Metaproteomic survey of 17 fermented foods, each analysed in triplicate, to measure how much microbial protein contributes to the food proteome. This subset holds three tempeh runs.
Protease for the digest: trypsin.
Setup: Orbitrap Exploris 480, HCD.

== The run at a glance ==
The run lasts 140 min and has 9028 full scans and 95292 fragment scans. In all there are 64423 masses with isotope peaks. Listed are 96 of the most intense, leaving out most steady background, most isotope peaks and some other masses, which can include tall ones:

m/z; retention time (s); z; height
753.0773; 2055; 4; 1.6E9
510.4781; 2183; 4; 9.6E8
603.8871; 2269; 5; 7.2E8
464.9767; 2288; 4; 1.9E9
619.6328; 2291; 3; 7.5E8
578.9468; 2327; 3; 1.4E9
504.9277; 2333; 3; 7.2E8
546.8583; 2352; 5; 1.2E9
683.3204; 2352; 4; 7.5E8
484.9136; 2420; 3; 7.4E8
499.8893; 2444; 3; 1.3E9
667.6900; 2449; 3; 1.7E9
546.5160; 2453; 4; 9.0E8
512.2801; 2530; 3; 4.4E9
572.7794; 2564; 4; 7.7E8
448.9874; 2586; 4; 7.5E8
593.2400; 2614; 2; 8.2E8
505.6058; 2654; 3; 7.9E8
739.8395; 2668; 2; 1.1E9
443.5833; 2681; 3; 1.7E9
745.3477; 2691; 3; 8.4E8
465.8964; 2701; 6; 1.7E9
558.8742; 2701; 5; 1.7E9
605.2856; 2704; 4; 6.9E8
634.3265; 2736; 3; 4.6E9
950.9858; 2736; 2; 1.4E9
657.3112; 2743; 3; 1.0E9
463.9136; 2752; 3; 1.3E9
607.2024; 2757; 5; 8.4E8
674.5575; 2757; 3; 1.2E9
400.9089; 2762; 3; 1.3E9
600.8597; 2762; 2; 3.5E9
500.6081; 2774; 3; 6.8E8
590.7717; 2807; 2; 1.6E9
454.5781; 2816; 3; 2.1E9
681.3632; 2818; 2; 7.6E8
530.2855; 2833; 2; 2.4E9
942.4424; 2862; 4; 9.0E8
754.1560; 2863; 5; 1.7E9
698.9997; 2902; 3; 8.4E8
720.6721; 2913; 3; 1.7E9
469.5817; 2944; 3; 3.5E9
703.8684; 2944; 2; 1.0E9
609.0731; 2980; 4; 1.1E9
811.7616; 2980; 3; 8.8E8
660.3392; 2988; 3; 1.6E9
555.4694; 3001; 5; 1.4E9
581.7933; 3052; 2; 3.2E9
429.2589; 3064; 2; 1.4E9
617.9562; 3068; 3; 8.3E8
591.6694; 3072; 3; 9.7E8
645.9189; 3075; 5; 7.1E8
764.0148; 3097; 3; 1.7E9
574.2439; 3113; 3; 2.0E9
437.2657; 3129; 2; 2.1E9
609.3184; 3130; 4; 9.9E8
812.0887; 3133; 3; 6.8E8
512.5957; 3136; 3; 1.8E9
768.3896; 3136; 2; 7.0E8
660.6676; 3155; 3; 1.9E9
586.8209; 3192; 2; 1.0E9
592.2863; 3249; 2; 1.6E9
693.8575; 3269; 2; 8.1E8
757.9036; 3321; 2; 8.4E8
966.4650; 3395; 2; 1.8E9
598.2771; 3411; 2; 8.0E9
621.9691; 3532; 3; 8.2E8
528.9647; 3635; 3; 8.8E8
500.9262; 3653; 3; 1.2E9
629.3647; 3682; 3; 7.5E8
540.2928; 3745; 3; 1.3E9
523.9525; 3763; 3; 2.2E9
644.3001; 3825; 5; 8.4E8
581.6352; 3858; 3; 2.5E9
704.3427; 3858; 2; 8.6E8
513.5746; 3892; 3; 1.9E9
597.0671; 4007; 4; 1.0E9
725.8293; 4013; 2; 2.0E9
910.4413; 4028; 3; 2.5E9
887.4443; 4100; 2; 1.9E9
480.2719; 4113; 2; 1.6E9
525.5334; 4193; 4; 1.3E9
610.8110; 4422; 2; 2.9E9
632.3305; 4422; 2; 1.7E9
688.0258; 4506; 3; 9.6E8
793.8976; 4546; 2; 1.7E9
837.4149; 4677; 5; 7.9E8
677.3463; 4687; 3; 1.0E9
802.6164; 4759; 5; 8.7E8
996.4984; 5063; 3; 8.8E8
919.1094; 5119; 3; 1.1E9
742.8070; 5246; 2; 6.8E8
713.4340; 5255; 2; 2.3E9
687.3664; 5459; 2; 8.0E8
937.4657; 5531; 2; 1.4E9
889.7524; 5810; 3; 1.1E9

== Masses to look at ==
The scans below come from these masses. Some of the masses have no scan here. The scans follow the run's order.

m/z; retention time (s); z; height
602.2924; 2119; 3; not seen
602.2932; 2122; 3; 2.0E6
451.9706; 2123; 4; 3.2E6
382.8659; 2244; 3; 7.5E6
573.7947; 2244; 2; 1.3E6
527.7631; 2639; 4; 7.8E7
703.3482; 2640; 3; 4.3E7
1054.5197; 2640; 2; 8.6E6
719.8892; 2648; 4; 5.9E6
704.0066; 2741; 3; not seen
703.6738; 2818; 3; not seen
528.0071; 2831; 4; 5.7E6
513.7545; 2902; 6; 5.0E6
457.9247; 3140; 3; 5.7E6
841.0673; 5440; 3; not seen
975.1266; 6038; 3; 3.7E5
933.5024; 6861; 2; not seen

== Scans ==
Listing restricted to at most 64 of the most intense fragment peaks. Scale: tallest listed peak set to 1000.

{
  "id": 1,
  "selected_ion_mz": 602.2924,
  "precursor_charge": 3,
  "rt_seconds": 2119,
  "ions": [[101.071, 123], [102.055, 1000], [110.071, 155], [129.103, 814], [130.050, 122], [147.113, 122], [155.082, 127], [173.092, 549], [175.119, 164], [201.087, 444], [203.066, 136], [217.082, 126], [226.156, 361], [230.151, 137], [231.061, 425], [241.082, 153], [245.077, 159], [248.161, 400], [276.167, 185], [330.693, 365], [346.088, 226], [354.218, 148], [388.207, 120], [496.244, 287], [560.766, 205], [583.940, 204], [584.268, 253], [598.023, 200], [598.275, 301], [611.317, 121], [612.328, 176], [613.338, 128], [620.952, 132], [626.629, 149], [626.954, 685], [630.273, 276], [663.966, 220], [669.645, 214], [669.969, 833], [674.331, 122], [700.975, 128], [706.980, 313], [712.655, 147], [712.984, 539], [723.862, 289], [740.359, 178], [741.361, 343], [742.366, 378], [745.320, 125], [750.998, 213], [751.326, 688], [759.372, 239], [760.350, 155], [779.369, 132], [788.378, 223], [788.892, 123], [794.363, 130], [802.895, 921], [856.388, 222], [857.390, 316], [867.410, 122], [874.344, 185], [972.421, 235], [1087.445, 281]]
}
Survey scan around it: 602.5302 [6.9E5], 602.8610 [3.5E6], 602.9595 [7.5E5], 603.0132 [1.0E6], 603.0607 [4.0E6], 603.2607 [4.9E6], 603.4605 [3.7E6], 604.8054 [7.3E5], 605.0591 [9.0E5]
Explained peaks: y1 +K at 147.11; y2 +T at 248.16; y6 at 760.35; y12(2+) at 723.86; y13(2+) +A at 759.37; y14(2+) +S at 802.90; y15(2+) +E at 867.41; b2 +AE at 201.09; b8 at 788.38; b14(2+) at 779.37; y1-H2O at 129.10; y2-H2O at 230.15; a2 at 173.09; E immonium at 102.06
Best candidate: AESAAEKTKEYAYDTK, confident, 99%

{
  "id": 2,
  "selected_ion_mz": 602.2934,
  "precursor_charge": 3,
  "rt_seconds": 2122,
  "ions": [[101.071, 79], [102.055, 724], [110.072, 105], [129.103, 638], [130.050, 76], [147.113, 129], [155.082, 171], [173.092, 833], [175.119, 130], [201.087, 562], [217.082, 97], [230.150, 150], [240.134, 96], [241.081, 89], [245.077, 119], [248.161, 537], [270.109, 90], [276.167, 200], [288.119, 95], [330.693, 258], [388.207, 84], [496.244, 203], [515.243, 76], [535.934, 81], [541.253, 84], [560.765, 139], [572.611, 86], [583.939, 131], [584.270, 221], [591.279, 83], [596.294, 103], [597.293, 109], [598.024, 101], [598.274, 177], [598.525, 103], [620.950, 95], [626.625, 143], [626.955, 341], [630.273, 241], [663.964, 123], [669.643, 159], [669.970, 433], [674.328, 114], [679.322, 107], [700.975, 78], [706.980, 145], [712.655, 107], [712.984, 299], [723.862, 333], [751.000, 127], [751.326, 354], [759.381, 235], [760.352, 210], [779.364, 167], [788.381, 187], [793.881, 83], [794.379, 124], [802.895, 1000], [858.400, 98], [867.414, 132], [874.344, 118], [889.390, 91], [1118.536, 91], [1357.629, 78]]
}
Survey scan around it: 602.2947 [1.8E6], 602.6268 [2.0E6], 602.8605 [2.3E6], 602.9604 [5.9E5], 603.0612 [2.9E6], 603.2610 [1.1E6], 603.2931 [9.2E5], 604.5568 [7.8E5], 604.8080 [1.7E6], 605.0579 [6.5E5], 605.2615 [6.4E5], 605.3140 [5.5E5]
Same precursor as scan 1 and at about the same time. Recurring here: scan 1's b14(2+), y1, y2, y6, y12(2+), y13(2+), y14(2+) and y15(2+).
Explained peaks: y1 +K at 147.11; y2 +T at 248.16; y5 +AYD at 597.29; y6 +Y at 760.35; y7 +E at 889.39; y9 +TK at 1118.54; y12(2+) +AEK at 723.86; y13(2+) +A at 759.38; y14(2+) +S at 802.90; y15(2+) +E at 867.41; b2 +AE at 201.09; b3 +S at 288.12; b8 at 788.38; b14(2+) at 779.36; y1-H2O at 129.10; y2-H2O at 230.15; y14-H2O(2+) at 793.88; y14-NH3(2+) at 794.38; b3-H2O at 270.11; a2 at 173.09; prec-H2O(3+) at 596.29; int(ES) at 217.08; E immonium at 102.06
Best candidate: AESAAEKTKEYAYDTK, confident, 99%

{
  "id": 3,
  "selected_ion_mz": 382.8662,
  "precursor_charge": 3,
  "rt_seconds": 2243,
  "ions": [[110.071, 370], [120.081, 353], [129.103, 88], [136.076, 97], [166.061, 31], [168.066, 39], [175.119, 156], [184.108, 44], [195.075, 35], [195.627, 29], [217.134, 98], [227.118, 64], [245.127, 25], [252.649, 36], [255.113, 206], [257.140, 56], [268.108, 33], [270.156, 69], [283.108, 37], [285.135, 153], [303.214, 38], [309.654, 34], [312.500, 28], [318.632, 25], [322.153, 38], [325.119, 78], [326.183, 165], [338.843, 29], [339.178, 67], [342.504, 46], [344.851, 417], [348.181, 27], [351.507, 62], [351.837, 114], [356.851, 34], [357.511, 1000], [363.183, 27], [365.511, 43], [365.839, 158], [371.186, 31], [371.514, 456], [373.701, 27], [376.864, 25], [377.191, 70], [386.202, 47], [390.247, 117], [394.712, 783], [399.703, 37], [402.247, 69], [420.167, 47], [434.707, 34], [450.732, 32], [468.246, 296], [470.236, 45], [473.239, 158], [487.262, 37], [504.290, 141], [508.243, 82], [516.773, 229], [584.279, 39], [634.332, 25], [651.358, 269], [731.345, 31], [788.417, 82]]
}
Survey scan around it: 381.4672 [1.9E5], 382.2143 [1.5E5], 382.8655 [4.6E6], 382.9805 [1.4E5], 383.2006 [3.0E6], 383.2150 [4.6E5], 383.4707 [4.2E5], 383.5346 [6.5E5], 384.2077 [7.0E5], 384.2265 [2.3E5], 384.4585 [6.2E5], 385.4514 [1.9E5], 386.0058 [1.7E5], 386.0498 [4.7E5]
Explained peaks: y1 +R at 175.12; y2 +K at 303.21; y3 +S at 390.25; y3(2+) at 195.63; y4 +N at 504.29; y4(2+) at 252.65; y5 +F at 651.36; y5(2+) at 326.18; y6 +H at 788.42; y6(2+) at 394.71; y7(2+) +F at 468.25; y7(3+) at 312.50; y8(2+) +P at 516.77; y8(3+) at 344.85; b5(2+) at 322.15; y4-NH3 at 487.26; y5-NH3 at 634.33; y6-NH3(2+) at 386.20; b2-NH3 at 195.08; a2 at 184.11; prec-H2O(3+) at 376.86; prec-NH3(3+) at 377.19; int(PF-CO) at 217.13; int(PF) at 245.13; int(FH-CO) at 257.14; int(FH) at 285.14; H immonium at 110.07; F immonium at 120.08
Best candidate: NPFHFNSKR, confident, 99%

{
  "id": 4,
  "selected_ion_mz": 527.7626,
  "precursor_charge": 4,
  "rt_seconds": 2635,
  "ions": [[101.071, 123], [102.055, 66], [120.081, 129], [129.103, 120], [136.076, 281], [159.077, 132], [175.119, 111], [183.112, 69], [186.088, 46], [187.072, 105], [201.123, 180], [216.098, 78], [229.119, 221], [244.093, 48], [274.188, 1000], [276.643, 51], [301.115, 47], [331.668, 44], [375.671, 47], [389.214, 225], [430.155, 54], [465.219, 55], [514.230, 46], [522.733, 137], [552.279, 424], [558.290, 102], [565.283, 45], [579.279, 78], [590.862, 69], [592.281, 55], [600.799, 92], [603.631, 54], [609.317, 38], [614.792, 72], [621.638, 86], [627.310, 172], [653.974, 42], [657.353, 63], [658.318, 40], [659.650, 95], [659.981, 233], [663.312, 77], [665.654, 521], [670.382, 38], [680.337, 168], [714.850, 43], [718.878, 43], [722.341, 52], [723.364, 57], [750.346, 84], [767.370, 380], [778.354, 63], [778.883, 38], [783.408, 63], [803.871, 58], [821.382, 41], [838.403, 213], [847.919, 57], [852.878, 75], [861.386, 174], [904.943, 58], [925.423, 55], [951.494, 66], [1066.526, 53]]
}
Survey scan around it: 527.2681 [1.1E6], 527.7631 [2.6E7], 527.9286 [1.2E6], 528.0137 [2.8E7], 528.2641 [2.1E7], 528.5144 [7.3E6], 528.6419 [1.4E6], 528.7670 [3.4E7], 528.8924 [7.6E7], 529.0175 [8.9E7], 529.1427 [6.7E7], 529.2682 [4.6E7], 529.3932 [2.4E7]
Explained peaks: y1 +R at 175.12; y2 +V at 274.19; y3 +D at 389.21; y4 +Y at 552.28; y4(2+) at 276.64; y5 +Q at 680.34; y6 +S at 767.37; y7 +A at 838.40; y8 +L at 951.49; y9 +D at 1066.53; y12(2+) +KNK at 718.88; y14(2+) +EE at 847.92; y15(2+) +N at 904.94; y15(3+) at 603.63; y16(3+) +A at 627.31; y17(3+) +D at 665.65; b2 +ID at 229.12; b10(2+) at 579.28; b13(2+) +LAS at 714.85; b14(2+) +Q at 778.88; y5-NH3 at 663.31; y5-H2O(2+) at 331.67; y6-NH3 at 750.35; y6-NH3(2+) at 375.67; y7-NH3 at 821.38; a2 at 201.12; int(AS) at 159.08; int(AN) at 186.09; int(DA) at 187.07; int(SQ) at 216.10; int(NE) at 244.09; int(DAN) at 301.12; int(DANE) at 430.16; Q immonium at 101.07; E immonium at 102.06; Y immonium at 136.08
Best candidate: IDANEEKNKDLASQYDVR, confident, 99%
Looks chimeric with: NQRESYFVDAQPK, 3+, precursor 527.93. Ions: y5 at 558.29; y6 at 657.35; b6 at 778.35; b7 at 925.42

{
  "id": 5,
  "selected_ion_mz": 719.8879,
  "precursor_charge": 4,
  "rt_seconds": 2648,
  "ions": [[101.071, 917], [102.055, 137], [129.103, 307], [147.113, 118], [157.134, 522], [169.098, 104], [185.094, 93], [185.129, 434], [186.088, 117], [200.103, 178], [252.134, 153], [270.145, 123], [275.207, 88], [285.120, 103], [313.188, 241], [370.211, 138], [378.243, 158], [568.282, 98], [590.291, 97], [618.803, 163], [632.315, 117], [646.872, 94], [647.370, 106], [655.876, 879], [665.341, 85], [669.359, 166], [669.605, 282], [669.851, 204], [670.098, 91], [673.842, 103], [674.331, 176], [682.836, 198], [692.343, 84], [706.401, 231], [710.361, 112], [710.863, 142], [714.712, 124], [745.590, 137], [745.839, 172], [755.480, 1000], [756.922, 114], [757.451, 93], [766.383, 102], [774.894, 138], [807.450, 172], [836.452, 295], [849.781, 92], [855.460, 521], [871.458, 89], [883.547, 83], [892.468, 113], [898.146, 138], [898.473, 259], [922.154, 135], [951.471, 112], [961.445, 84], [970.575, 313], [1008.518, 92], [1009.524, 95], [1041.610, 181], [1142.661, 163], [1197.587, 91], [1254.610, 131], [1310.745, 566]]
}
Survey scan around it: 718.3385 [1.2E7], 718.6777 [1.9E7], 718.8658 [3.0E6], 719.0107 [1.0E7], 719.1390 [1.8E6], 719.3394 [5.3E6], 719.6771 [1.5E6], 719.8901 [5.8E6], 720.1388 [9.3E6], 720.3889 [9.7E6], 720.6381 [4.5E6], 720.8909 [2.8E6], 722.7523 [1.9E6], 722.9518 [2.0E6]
Explained peaks: y1 +K at 147.11; y2 +K at 275.21; y7 at 755.48; y7(2+) at 378.24; y8 +Q at 883.55; y9 +S at 970.58; y10 +A at 1041.61; y11 +T at 1142.66; y13 +PA at 1310.75; y13(2+) at 655.88; y14(2+) +T at 706.40; y15(2+) +T at 756.92; y16(2+) +T at 807.45; y25(3+) at 836.45; y26(3+) +G at 855.46; y27(3+) +Q at 898.15; b2 +LA at 185.13; b3 +Q at 313.19; b4 +G at 370.21; b13(2+) at 632.32; y1-H2O at 129.10; y13-H2O(2+) at 646.87; y13-NH3(2+) at 647.37; y18-NH3(2+) at 898.47; b14-H2O(2+) at 673.84; b14-NH3(2+) at 674.33; b16-H2O(2+) at 774.89; a2 at 157.13; int(PA) at 169.10; int(PS) at 185.09; int(QG) at 186.09; int(AQ) at 200.10; int(TPA-H2O) at 252.13; int(TPA) at 270.15; Q immonium at 101.07; E immonium at 102.06
Best candidate: LAQGPGERPSAAQTTTPATASQPAQALKK, confident, 99%

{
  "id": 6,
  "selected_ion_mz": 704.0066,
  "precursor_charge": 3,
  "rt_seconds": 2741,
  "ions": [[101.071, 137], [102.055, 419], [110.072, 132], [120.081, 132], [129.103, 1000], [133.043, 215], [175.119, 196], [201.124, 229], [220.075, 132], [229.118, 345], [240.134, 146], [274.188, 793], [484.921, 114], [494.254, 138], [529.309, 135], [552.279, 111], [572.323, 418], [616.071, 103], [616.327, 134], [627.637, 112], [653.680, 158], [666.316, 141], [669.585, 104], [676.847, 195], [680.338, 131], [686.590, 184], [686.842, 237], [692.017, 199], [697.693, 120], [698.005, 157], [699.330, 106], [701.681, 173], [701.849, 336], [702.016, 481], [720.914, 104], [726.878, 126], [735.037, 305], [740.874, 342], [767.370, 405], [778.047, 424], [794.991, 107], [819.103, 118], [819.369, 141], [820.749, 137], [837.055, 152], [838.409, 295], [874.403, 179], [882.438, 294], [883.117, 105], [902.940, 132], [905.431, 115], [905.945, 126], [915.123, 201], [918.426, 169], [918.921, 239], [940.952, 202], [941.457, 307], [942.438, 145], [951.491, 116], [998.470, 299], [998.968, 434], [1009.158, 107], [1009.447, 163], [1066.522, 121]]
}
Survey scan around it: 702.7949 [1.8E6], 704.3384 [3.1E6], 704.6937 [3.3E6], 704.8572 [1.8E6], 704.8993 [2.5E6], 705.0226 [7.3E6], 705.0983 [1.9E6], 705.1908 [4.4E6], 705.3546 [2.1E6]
Explained peaks: y1 +R at 175.12; y2 +V at 274.19; y4 +YD at 552.28; y5 +Q at 680.34; y6 +S at 767.37; y7 +A at 838.41; y8 +L at 951.49; y9 +D at 1066.52; y15(2+) at 905.43; y16(2+) +A at 940.95; y16(3+) at 627.64; y17(2+) +D at 998.47; b2 +ID at 229.12; b16(2+) at 918.43; a2 at 201.12; prec-NH3(3+) at 698.01; Q immonium at 101.07; E immonium at 102.06; b16(2+)+i at 918.92; y16(2+)+i at 941.46; y17(2+)+i at 998.97
Best candidate: IDAN(deam)EEKNKDLASQYDVR at M+1, tentative, 45% / IDANEEKN(deam)KDLASQYDVR at M+1, tentative, 40% / IDAN(deam)EEKN(deam)KDLASQYDVR, doubtful, 5%
Either deamidation, or the instrument picked a heavier isotope.

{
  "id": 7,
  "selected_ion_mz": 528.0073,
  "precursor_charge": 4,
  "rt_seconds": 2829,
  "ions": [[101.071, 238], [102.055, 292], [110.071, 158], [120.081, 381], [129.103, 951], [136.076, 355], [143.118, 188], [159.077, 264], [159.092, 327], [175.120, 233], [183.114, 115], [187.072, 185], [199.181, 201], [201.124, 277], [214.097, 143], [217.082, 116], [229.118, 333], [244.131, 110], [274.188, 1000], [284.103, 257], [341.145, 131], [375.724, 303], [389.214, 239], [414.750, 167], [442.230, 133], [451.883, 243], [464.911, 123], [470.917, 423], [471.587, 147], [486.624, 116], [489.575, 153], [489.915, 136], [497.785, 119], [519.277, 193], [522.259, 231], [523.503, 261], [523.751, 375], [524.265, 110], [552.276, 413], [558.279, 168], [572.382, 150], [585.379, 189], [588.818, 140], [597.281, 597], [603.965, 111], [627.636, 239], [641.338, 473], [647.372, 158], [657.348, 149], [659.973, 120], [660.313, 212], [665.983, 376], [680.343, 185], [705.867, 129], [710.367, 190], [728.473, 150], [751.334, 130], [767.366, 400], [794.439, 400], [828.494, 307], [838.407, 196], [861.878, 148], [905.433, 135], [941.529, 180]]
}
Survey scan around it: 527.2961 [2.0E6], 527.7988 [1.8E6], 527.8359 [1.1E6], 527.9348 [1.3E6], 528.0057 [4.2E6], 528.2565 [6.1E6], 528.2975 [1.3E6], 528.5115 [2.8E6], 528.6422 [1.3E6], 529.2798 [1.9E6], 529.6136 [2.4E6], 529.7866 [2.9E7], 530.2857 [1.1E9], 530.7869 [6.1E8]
Compared with scan 4, this peptide measures about 0.98 Da heavier. The peaks in common include scan 4's b2, y1, y2, y3, y4, y5, y6 and y7. Moved by the same mass, divided by the ion's charge: that scan's y15(2+) to 905.43, y15(3+) to 603.97, y16(3+) to 627.64, y17(3+) to 665.98.
Explained peaks: y1 +R at 175.12; y2 +V at 274.19; y3 +D at 389.21; y4 +Y at 552.28; y5 +Q at 680.34; y6 +S at 767.37; y7 +A at 838.41; y15(2+) at 905.43; y15(3+) at 603.97; y16(3+) +A at 627.64; y17(3+) +D at 665.98; b2 +ID at 229.12; b9(2+) at 522.26; y12-NH3(2+) at 710.37; a2 at 201.12; prec-H2O(4+) at 523.50; prec-NH3(4+) at 523.75; Q immonium at 101.07; E immonium at 102.06; Y immonium at 136.08
Best candidate: IDAN(deam)EEKNKDLASQYDVR, tentative, 55% / IDANEEKN(deam)KDLASQYDVR, doubtful, 35%
Positional isomers that this scan does not fully resolve.

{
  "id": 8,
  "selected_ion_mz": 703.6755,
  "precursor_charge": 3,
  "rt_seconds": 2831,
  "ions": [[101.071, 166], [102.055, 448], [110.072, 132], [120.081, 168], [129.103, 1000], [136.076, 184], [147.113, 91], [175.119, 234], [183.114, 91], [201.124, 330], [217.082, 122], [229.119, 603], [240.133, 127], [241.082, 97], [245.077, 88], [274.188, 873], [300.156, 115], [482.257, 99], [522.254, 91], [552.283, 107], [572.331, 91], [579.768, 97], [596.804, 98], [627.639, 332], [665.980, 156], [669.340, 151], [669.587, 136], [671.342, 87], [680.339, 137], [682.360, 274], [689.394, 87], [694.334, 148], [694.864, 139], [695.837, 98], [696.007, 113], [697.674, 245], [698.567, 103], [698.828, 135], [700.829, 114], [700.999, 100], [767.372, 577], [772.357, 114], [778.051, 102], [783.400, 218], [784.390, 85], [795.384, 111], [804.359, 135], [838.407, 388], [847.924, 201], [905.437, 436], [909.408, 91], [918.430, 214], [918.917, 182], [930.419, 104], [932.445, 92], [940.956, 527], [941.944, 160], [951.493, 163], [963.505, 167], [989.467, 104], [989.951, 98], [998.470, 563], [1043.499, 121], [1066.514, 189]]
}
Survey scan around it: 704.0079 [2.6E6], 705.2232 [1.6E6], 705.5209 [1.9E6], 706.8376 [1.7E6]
Relative to scan 4, the neutral mass is about 0.98 Da heavier. Shared peaks include scan 4's y2, y4, y5, y6, y7, y8, y9 and y14(2+). Moved by the same mass, divided by the ion's charge: that scan's b10(2+) to 579.77, y15(2+) to 905.44, y16(3+) to 627.64, y17(3+) to 665.98.
Explained peaks: y1 +R at 175.12; y2 +V at 274.19; y4 +YD at 552.28; y5 +Q at 680.34; y6 +S at 767.37; y7 +A at 838.41; y8 +L at 951.49; y9 +D at 1066.51; y13(2+) at 783.40; y14(2+) +E at 847.92; y15(2+) +N(deam) at 905.44; y16(2+) +A at 940.96; y16(3+) at 627.64; y17(2+) +D at 998.47; y17(3+) at 665.98; b2 +ID at 229.12; b3 +A at 300.16; b9 at 1043.50; b9(2+) at 522.25; b10(2+) +D at 579.77; b16(2+) at 918.43; y16-NH3(2+) at 932.45; y17-H2O(2+) at 989.47; y17-NH3(2+) at 989.95; b16-H2O(2+) at 909.41; a2 at 201.12; prec-H2O(3+) at 697.67; int(N(deam)E-CO) at 217.08; int(N(deam)E) at 245.08; Q immonium at 101.07; E immonium at 102.06; Y immonium at 136.08
Best candidate: IDAN(deam)EEKNKDLASQYDVR, confident, 99%

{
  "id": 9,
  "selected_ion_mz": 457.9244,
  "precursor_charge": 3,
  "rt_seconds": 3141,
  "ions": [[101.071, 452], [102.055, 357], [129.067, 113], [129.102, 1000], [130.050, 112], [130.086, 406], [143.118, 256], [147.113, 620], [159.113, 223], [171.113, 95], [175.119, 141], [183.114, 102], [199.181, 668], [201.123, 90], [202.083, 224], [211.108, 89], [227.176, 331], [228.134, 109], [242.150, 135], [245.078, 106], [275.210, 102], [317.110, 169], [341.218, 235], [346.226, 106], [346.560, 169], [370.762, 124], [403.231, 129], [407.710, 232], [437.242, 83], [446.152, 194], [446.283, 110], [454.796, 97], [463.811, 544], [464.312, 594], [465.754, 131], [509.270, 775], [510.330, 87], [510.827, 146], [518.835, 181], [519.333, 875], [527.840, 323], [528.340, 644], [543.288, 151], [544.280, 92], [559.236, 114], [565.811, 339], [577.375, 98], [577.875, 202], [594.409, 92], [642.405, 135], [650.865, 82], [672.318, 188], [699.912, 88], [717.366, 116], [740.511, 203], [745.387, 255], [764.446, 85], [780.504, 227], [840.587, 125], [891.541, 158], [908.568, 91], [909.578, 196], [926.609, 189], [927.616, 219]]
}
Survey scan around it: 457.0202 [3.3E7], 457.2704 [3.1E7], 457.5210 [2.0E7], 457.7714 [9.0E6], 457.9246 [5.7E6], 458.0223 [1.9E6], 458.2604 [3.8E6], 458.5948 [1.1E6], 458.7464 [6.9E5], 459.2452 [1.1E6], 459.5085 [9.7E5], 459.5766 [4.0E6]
Explained peaks: y1 +R at 175.12; y3 +ID at 403.23; y6 +DNI at 745.39; y7(2+) +K at 437.24; y8(2+) +G at 465.75; y9(2+) +S at 509.27; y10(2+) +I at 565.81; y12(2+) +GL at 650.87; b2 +AG at 129.07; b3 +L at 242.15; a2 at 101.07
Best candidate: AGLISGKDNIIDR, confident, 99%

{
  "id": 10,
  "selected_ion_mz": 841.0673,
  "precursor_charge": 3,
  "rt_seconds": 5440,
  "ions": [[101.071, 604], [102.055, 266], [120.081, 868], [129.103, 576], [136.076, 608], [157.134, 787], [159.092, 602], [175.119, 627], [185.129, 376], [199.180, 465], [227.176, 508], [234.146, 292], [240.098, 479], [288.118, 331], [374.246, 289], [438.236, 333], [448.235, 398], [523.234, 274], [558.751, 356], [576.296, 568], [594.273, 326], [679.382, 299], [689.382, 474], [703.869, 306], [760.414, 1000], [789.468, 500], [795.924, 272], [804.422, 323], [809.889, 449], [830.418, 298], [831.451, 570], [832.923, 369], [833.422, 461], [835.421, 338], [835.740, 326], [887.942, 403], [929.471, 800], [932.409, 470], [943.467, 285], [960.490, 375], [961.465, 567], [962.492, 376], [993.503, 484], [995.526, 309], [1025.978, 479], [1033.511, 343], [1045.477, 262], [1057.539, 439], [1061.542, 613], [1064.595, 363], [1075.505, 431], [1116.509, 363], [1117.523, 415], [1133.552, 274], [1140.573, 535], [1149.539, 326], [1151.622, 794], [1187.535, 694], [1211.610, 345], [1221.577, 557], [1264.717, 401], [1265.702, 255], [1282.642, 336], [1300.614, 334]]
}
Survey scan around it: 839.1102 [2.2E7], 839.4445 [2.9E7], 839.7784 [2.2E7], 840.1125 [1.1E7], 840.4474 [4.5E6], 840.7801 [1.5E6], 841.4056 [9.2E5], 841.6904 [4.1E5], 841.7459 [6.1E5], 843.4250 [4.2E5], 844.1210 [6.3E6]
Explained peaks: y1 +R at 175.12; y3 +C(cam)I at 448.24; y4 +Q at 576.30; y5 +L at 689.38; y6 +A at 760.41; y7 +A at 831.45; y8 +E at 960.49; y9 +T at 1061.54; y10 +C(cam) at 1221.58; b10 at 1045.48; b10(2+) at 523.23; b11 +A at 1116.51; b11(2+) at 558.75; b12 +A at 1187.54; b12(2+) at 594.27; b13 +L at 1300.61; y8-NH3 at 943.47; y16-NH3(2+) at 887.94; Q immonium at 101.07; E immonium at 102.06; Y immonium at 136.08
Best candidate: DTHGYVGSDLAALC(cam)TEAALQC(cam)IR, confident, 99%

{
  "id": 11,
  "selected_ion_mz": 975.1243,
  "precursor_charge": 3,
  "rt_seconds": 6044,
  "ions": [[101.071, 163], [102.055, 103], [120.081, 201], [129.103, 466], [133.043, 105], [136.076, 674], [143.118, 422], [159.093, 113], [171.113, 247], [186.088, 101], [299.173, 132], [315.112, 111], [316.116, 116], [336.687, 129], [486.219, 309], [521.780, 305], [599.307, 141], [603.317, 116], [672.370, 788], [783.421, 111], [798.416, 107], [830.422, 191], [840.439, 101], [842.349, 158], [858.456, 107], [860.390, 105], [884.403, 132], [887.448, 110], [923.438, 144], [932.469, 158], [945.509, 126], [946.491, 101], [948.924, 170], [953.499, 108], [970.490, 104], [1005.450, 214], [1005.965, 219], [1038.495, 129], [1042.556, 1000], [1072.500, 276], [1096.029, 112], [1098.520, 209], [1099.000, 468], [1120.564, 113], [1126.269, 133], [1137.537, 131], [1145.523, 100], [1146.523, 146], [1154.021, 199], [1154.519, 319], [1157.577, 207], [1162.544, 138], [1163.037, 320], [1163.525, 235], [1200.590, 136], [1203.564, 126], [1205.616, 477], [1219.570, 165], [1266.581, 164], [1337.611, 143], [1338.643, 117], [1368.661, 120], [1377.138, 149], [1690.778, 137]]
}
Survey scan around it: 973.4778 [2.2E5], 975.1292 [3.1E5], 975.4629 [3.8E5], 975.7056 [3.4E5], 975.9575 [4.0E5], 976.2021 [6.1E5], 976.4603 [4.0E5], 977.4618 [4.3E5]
Explained peaks: y7 at 923.44; y9 +VD at 1137.54; y10 +E at 1266.58; y11 +A at 1337.61; y15(2+) at 884.40; y16(2+) +E at 948.92; y17(2+) +L at 1005.45; y18(2+) +W at 1098.52; y19(2+) +Q at 1162.54; b2 +AV at 171.11; b5 +EDA at 486.22; b6 +I at 599.31; y1-H2O at 129.10; y19-NH3(2+) at 1154.02; a2 at 143.12; int(EDA) at 316.12; Q immonium at 101.07; E immonium at 102.06; F immonium at 120.08; W immonium at 159.09; y19-NH3(2+)+i at 1154.52; y19(2+)+i at 1163.04
Best candidate: AVEDAIQWLEGNQMAEVDEFEDKQK at M+1, leaning, 75% / AVEDAIQ(deam)WLEGNQMAEVDEFEDKQK, doubtful, 5% / another sequence or form, doubtful, 20%
Either deamidation, or the instrument picked a heavier isotope.

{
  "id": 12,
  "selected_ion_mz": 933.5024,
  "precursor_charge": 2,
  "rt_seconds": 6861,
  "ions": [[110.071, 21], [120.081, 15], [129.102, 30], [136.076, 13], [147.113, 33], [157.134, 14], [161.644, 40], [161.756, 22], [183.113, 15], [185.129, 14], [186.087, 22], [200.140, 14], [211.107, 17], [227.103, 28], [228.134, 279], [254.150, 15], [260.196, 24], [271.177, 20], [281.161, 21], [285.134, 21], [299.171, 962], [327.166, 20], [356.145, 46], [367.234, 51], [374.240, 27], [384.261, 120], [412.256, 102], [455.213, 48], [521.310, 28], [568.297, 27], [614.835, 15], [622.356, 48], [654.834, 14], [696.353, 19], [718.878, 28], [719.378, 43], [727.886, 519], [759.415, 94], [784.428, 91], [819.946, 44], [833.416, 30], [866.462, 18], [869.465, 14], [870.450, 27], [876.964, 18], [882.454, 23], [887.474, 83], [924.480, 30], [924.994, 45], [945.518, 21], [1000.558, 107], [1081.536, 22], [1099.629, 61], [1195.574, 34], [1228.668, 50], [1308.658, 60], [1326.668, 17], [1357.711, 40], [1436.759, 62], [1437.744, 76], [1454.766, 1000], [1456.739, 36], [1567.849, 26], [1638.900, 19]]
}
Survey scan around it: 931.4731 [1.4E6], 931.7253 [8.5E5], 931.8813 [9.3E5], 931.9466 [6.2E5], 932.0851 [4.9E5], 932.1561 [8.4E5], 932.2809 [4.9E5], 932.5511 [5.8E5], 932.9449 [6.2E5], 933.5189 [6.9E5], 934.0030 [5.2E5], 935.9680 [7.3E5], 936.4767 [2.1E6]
Explained peaks: y1 +K at 147.11; y2 +L at 260.20; y3 +N at 374.24; y4 +F at 521.31; y5 +T at 622.36; y6 +H at 759.42; y7 +Q at 887.47; y8 +I at 1000.56; y9 +V at 1099.63; y10 +E at 1228.67; y10(2+) at 614.84; y11 +E at 1357.71; y12 +P at 1454.77; y12(2+) at 727.89; y13 +L at 1567.85; y13(2+) at 784.43; y14 +A at 1638.90; y14(2+) at 819.95; y15(2+) +N at 876.96; b2 +LN at 228.13; b3 +A at 299.17; b4 +L at 412.26; b8 at 866.46; y1-H2O at 129.10; y7-H2O at 869.47; y7-NH3 at 870.45; y12-H2O at 1436.76; y12-NH3 at 1437.74; y12-H2O(2+) at 718.88; y12-NH3(2+) at 719.38; b2-NH3 at 211.11; b3-H2O at 281.16; a2 at 200.14; a3 at 271.18; a4 at 384.26; prec-NH3(2+) at 924.99; int(AL-CO) at 157.13; int(AL) at 185.13; int(NA) at 186.09; int(PE) at 227.10; int(PEE) at 356.15; int(PEEV) at 455.21; int(PEEVI) at 568.30; int(PEEVIQ) at 696.35; H immonium at 110.07; F immonium at 120.08
Best candidate: LNALPEEVIQHTFNLK, fairly confident, 90%

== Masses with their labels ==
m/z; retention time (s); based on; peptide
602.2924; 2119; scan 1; AESAAEKTKEYAYDTK
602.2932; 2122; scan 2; AESAAEKTKEYAYDTK
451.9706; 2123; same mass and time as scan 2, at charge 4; AESAAEKTKEYAYDTK
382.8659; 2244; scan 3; NPFHFNSKR
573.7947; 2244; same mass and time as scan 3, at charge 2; NPFHFNSKR
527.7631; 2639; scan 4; IDANEEKNKDLASQYDVR
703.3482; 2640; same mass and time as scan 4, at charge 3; IDANEEKNKDLASQYDVR
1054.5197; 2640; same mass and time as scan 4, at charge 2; IDANEEKNKDLASQYDVR
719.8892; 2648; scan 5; LAQGPGERPSAAQTTTPATASQPAQALKK
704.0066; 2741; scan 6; IDAN(deam)EEKNKDLASQYDVR at M+1 (uncertain)
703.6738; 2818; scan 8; IDAN(deam)EEKNKDLASQYDVR
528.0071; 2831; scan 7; IDAN(deam)EEKNKDLASQYDVR (site uncertain)
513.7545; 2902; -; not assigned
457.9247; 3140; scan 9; AGLISGKDNIIDR
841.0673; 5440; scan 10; DTHGYVGSDLAALC(cam)TEAALQC(cam)IR
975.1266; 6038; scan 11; AVEDAIQWLEGNQMAEVDEFEDKQK at M+1 (uncertain)
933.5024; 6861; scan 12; LNALPEEVIQHTFNLK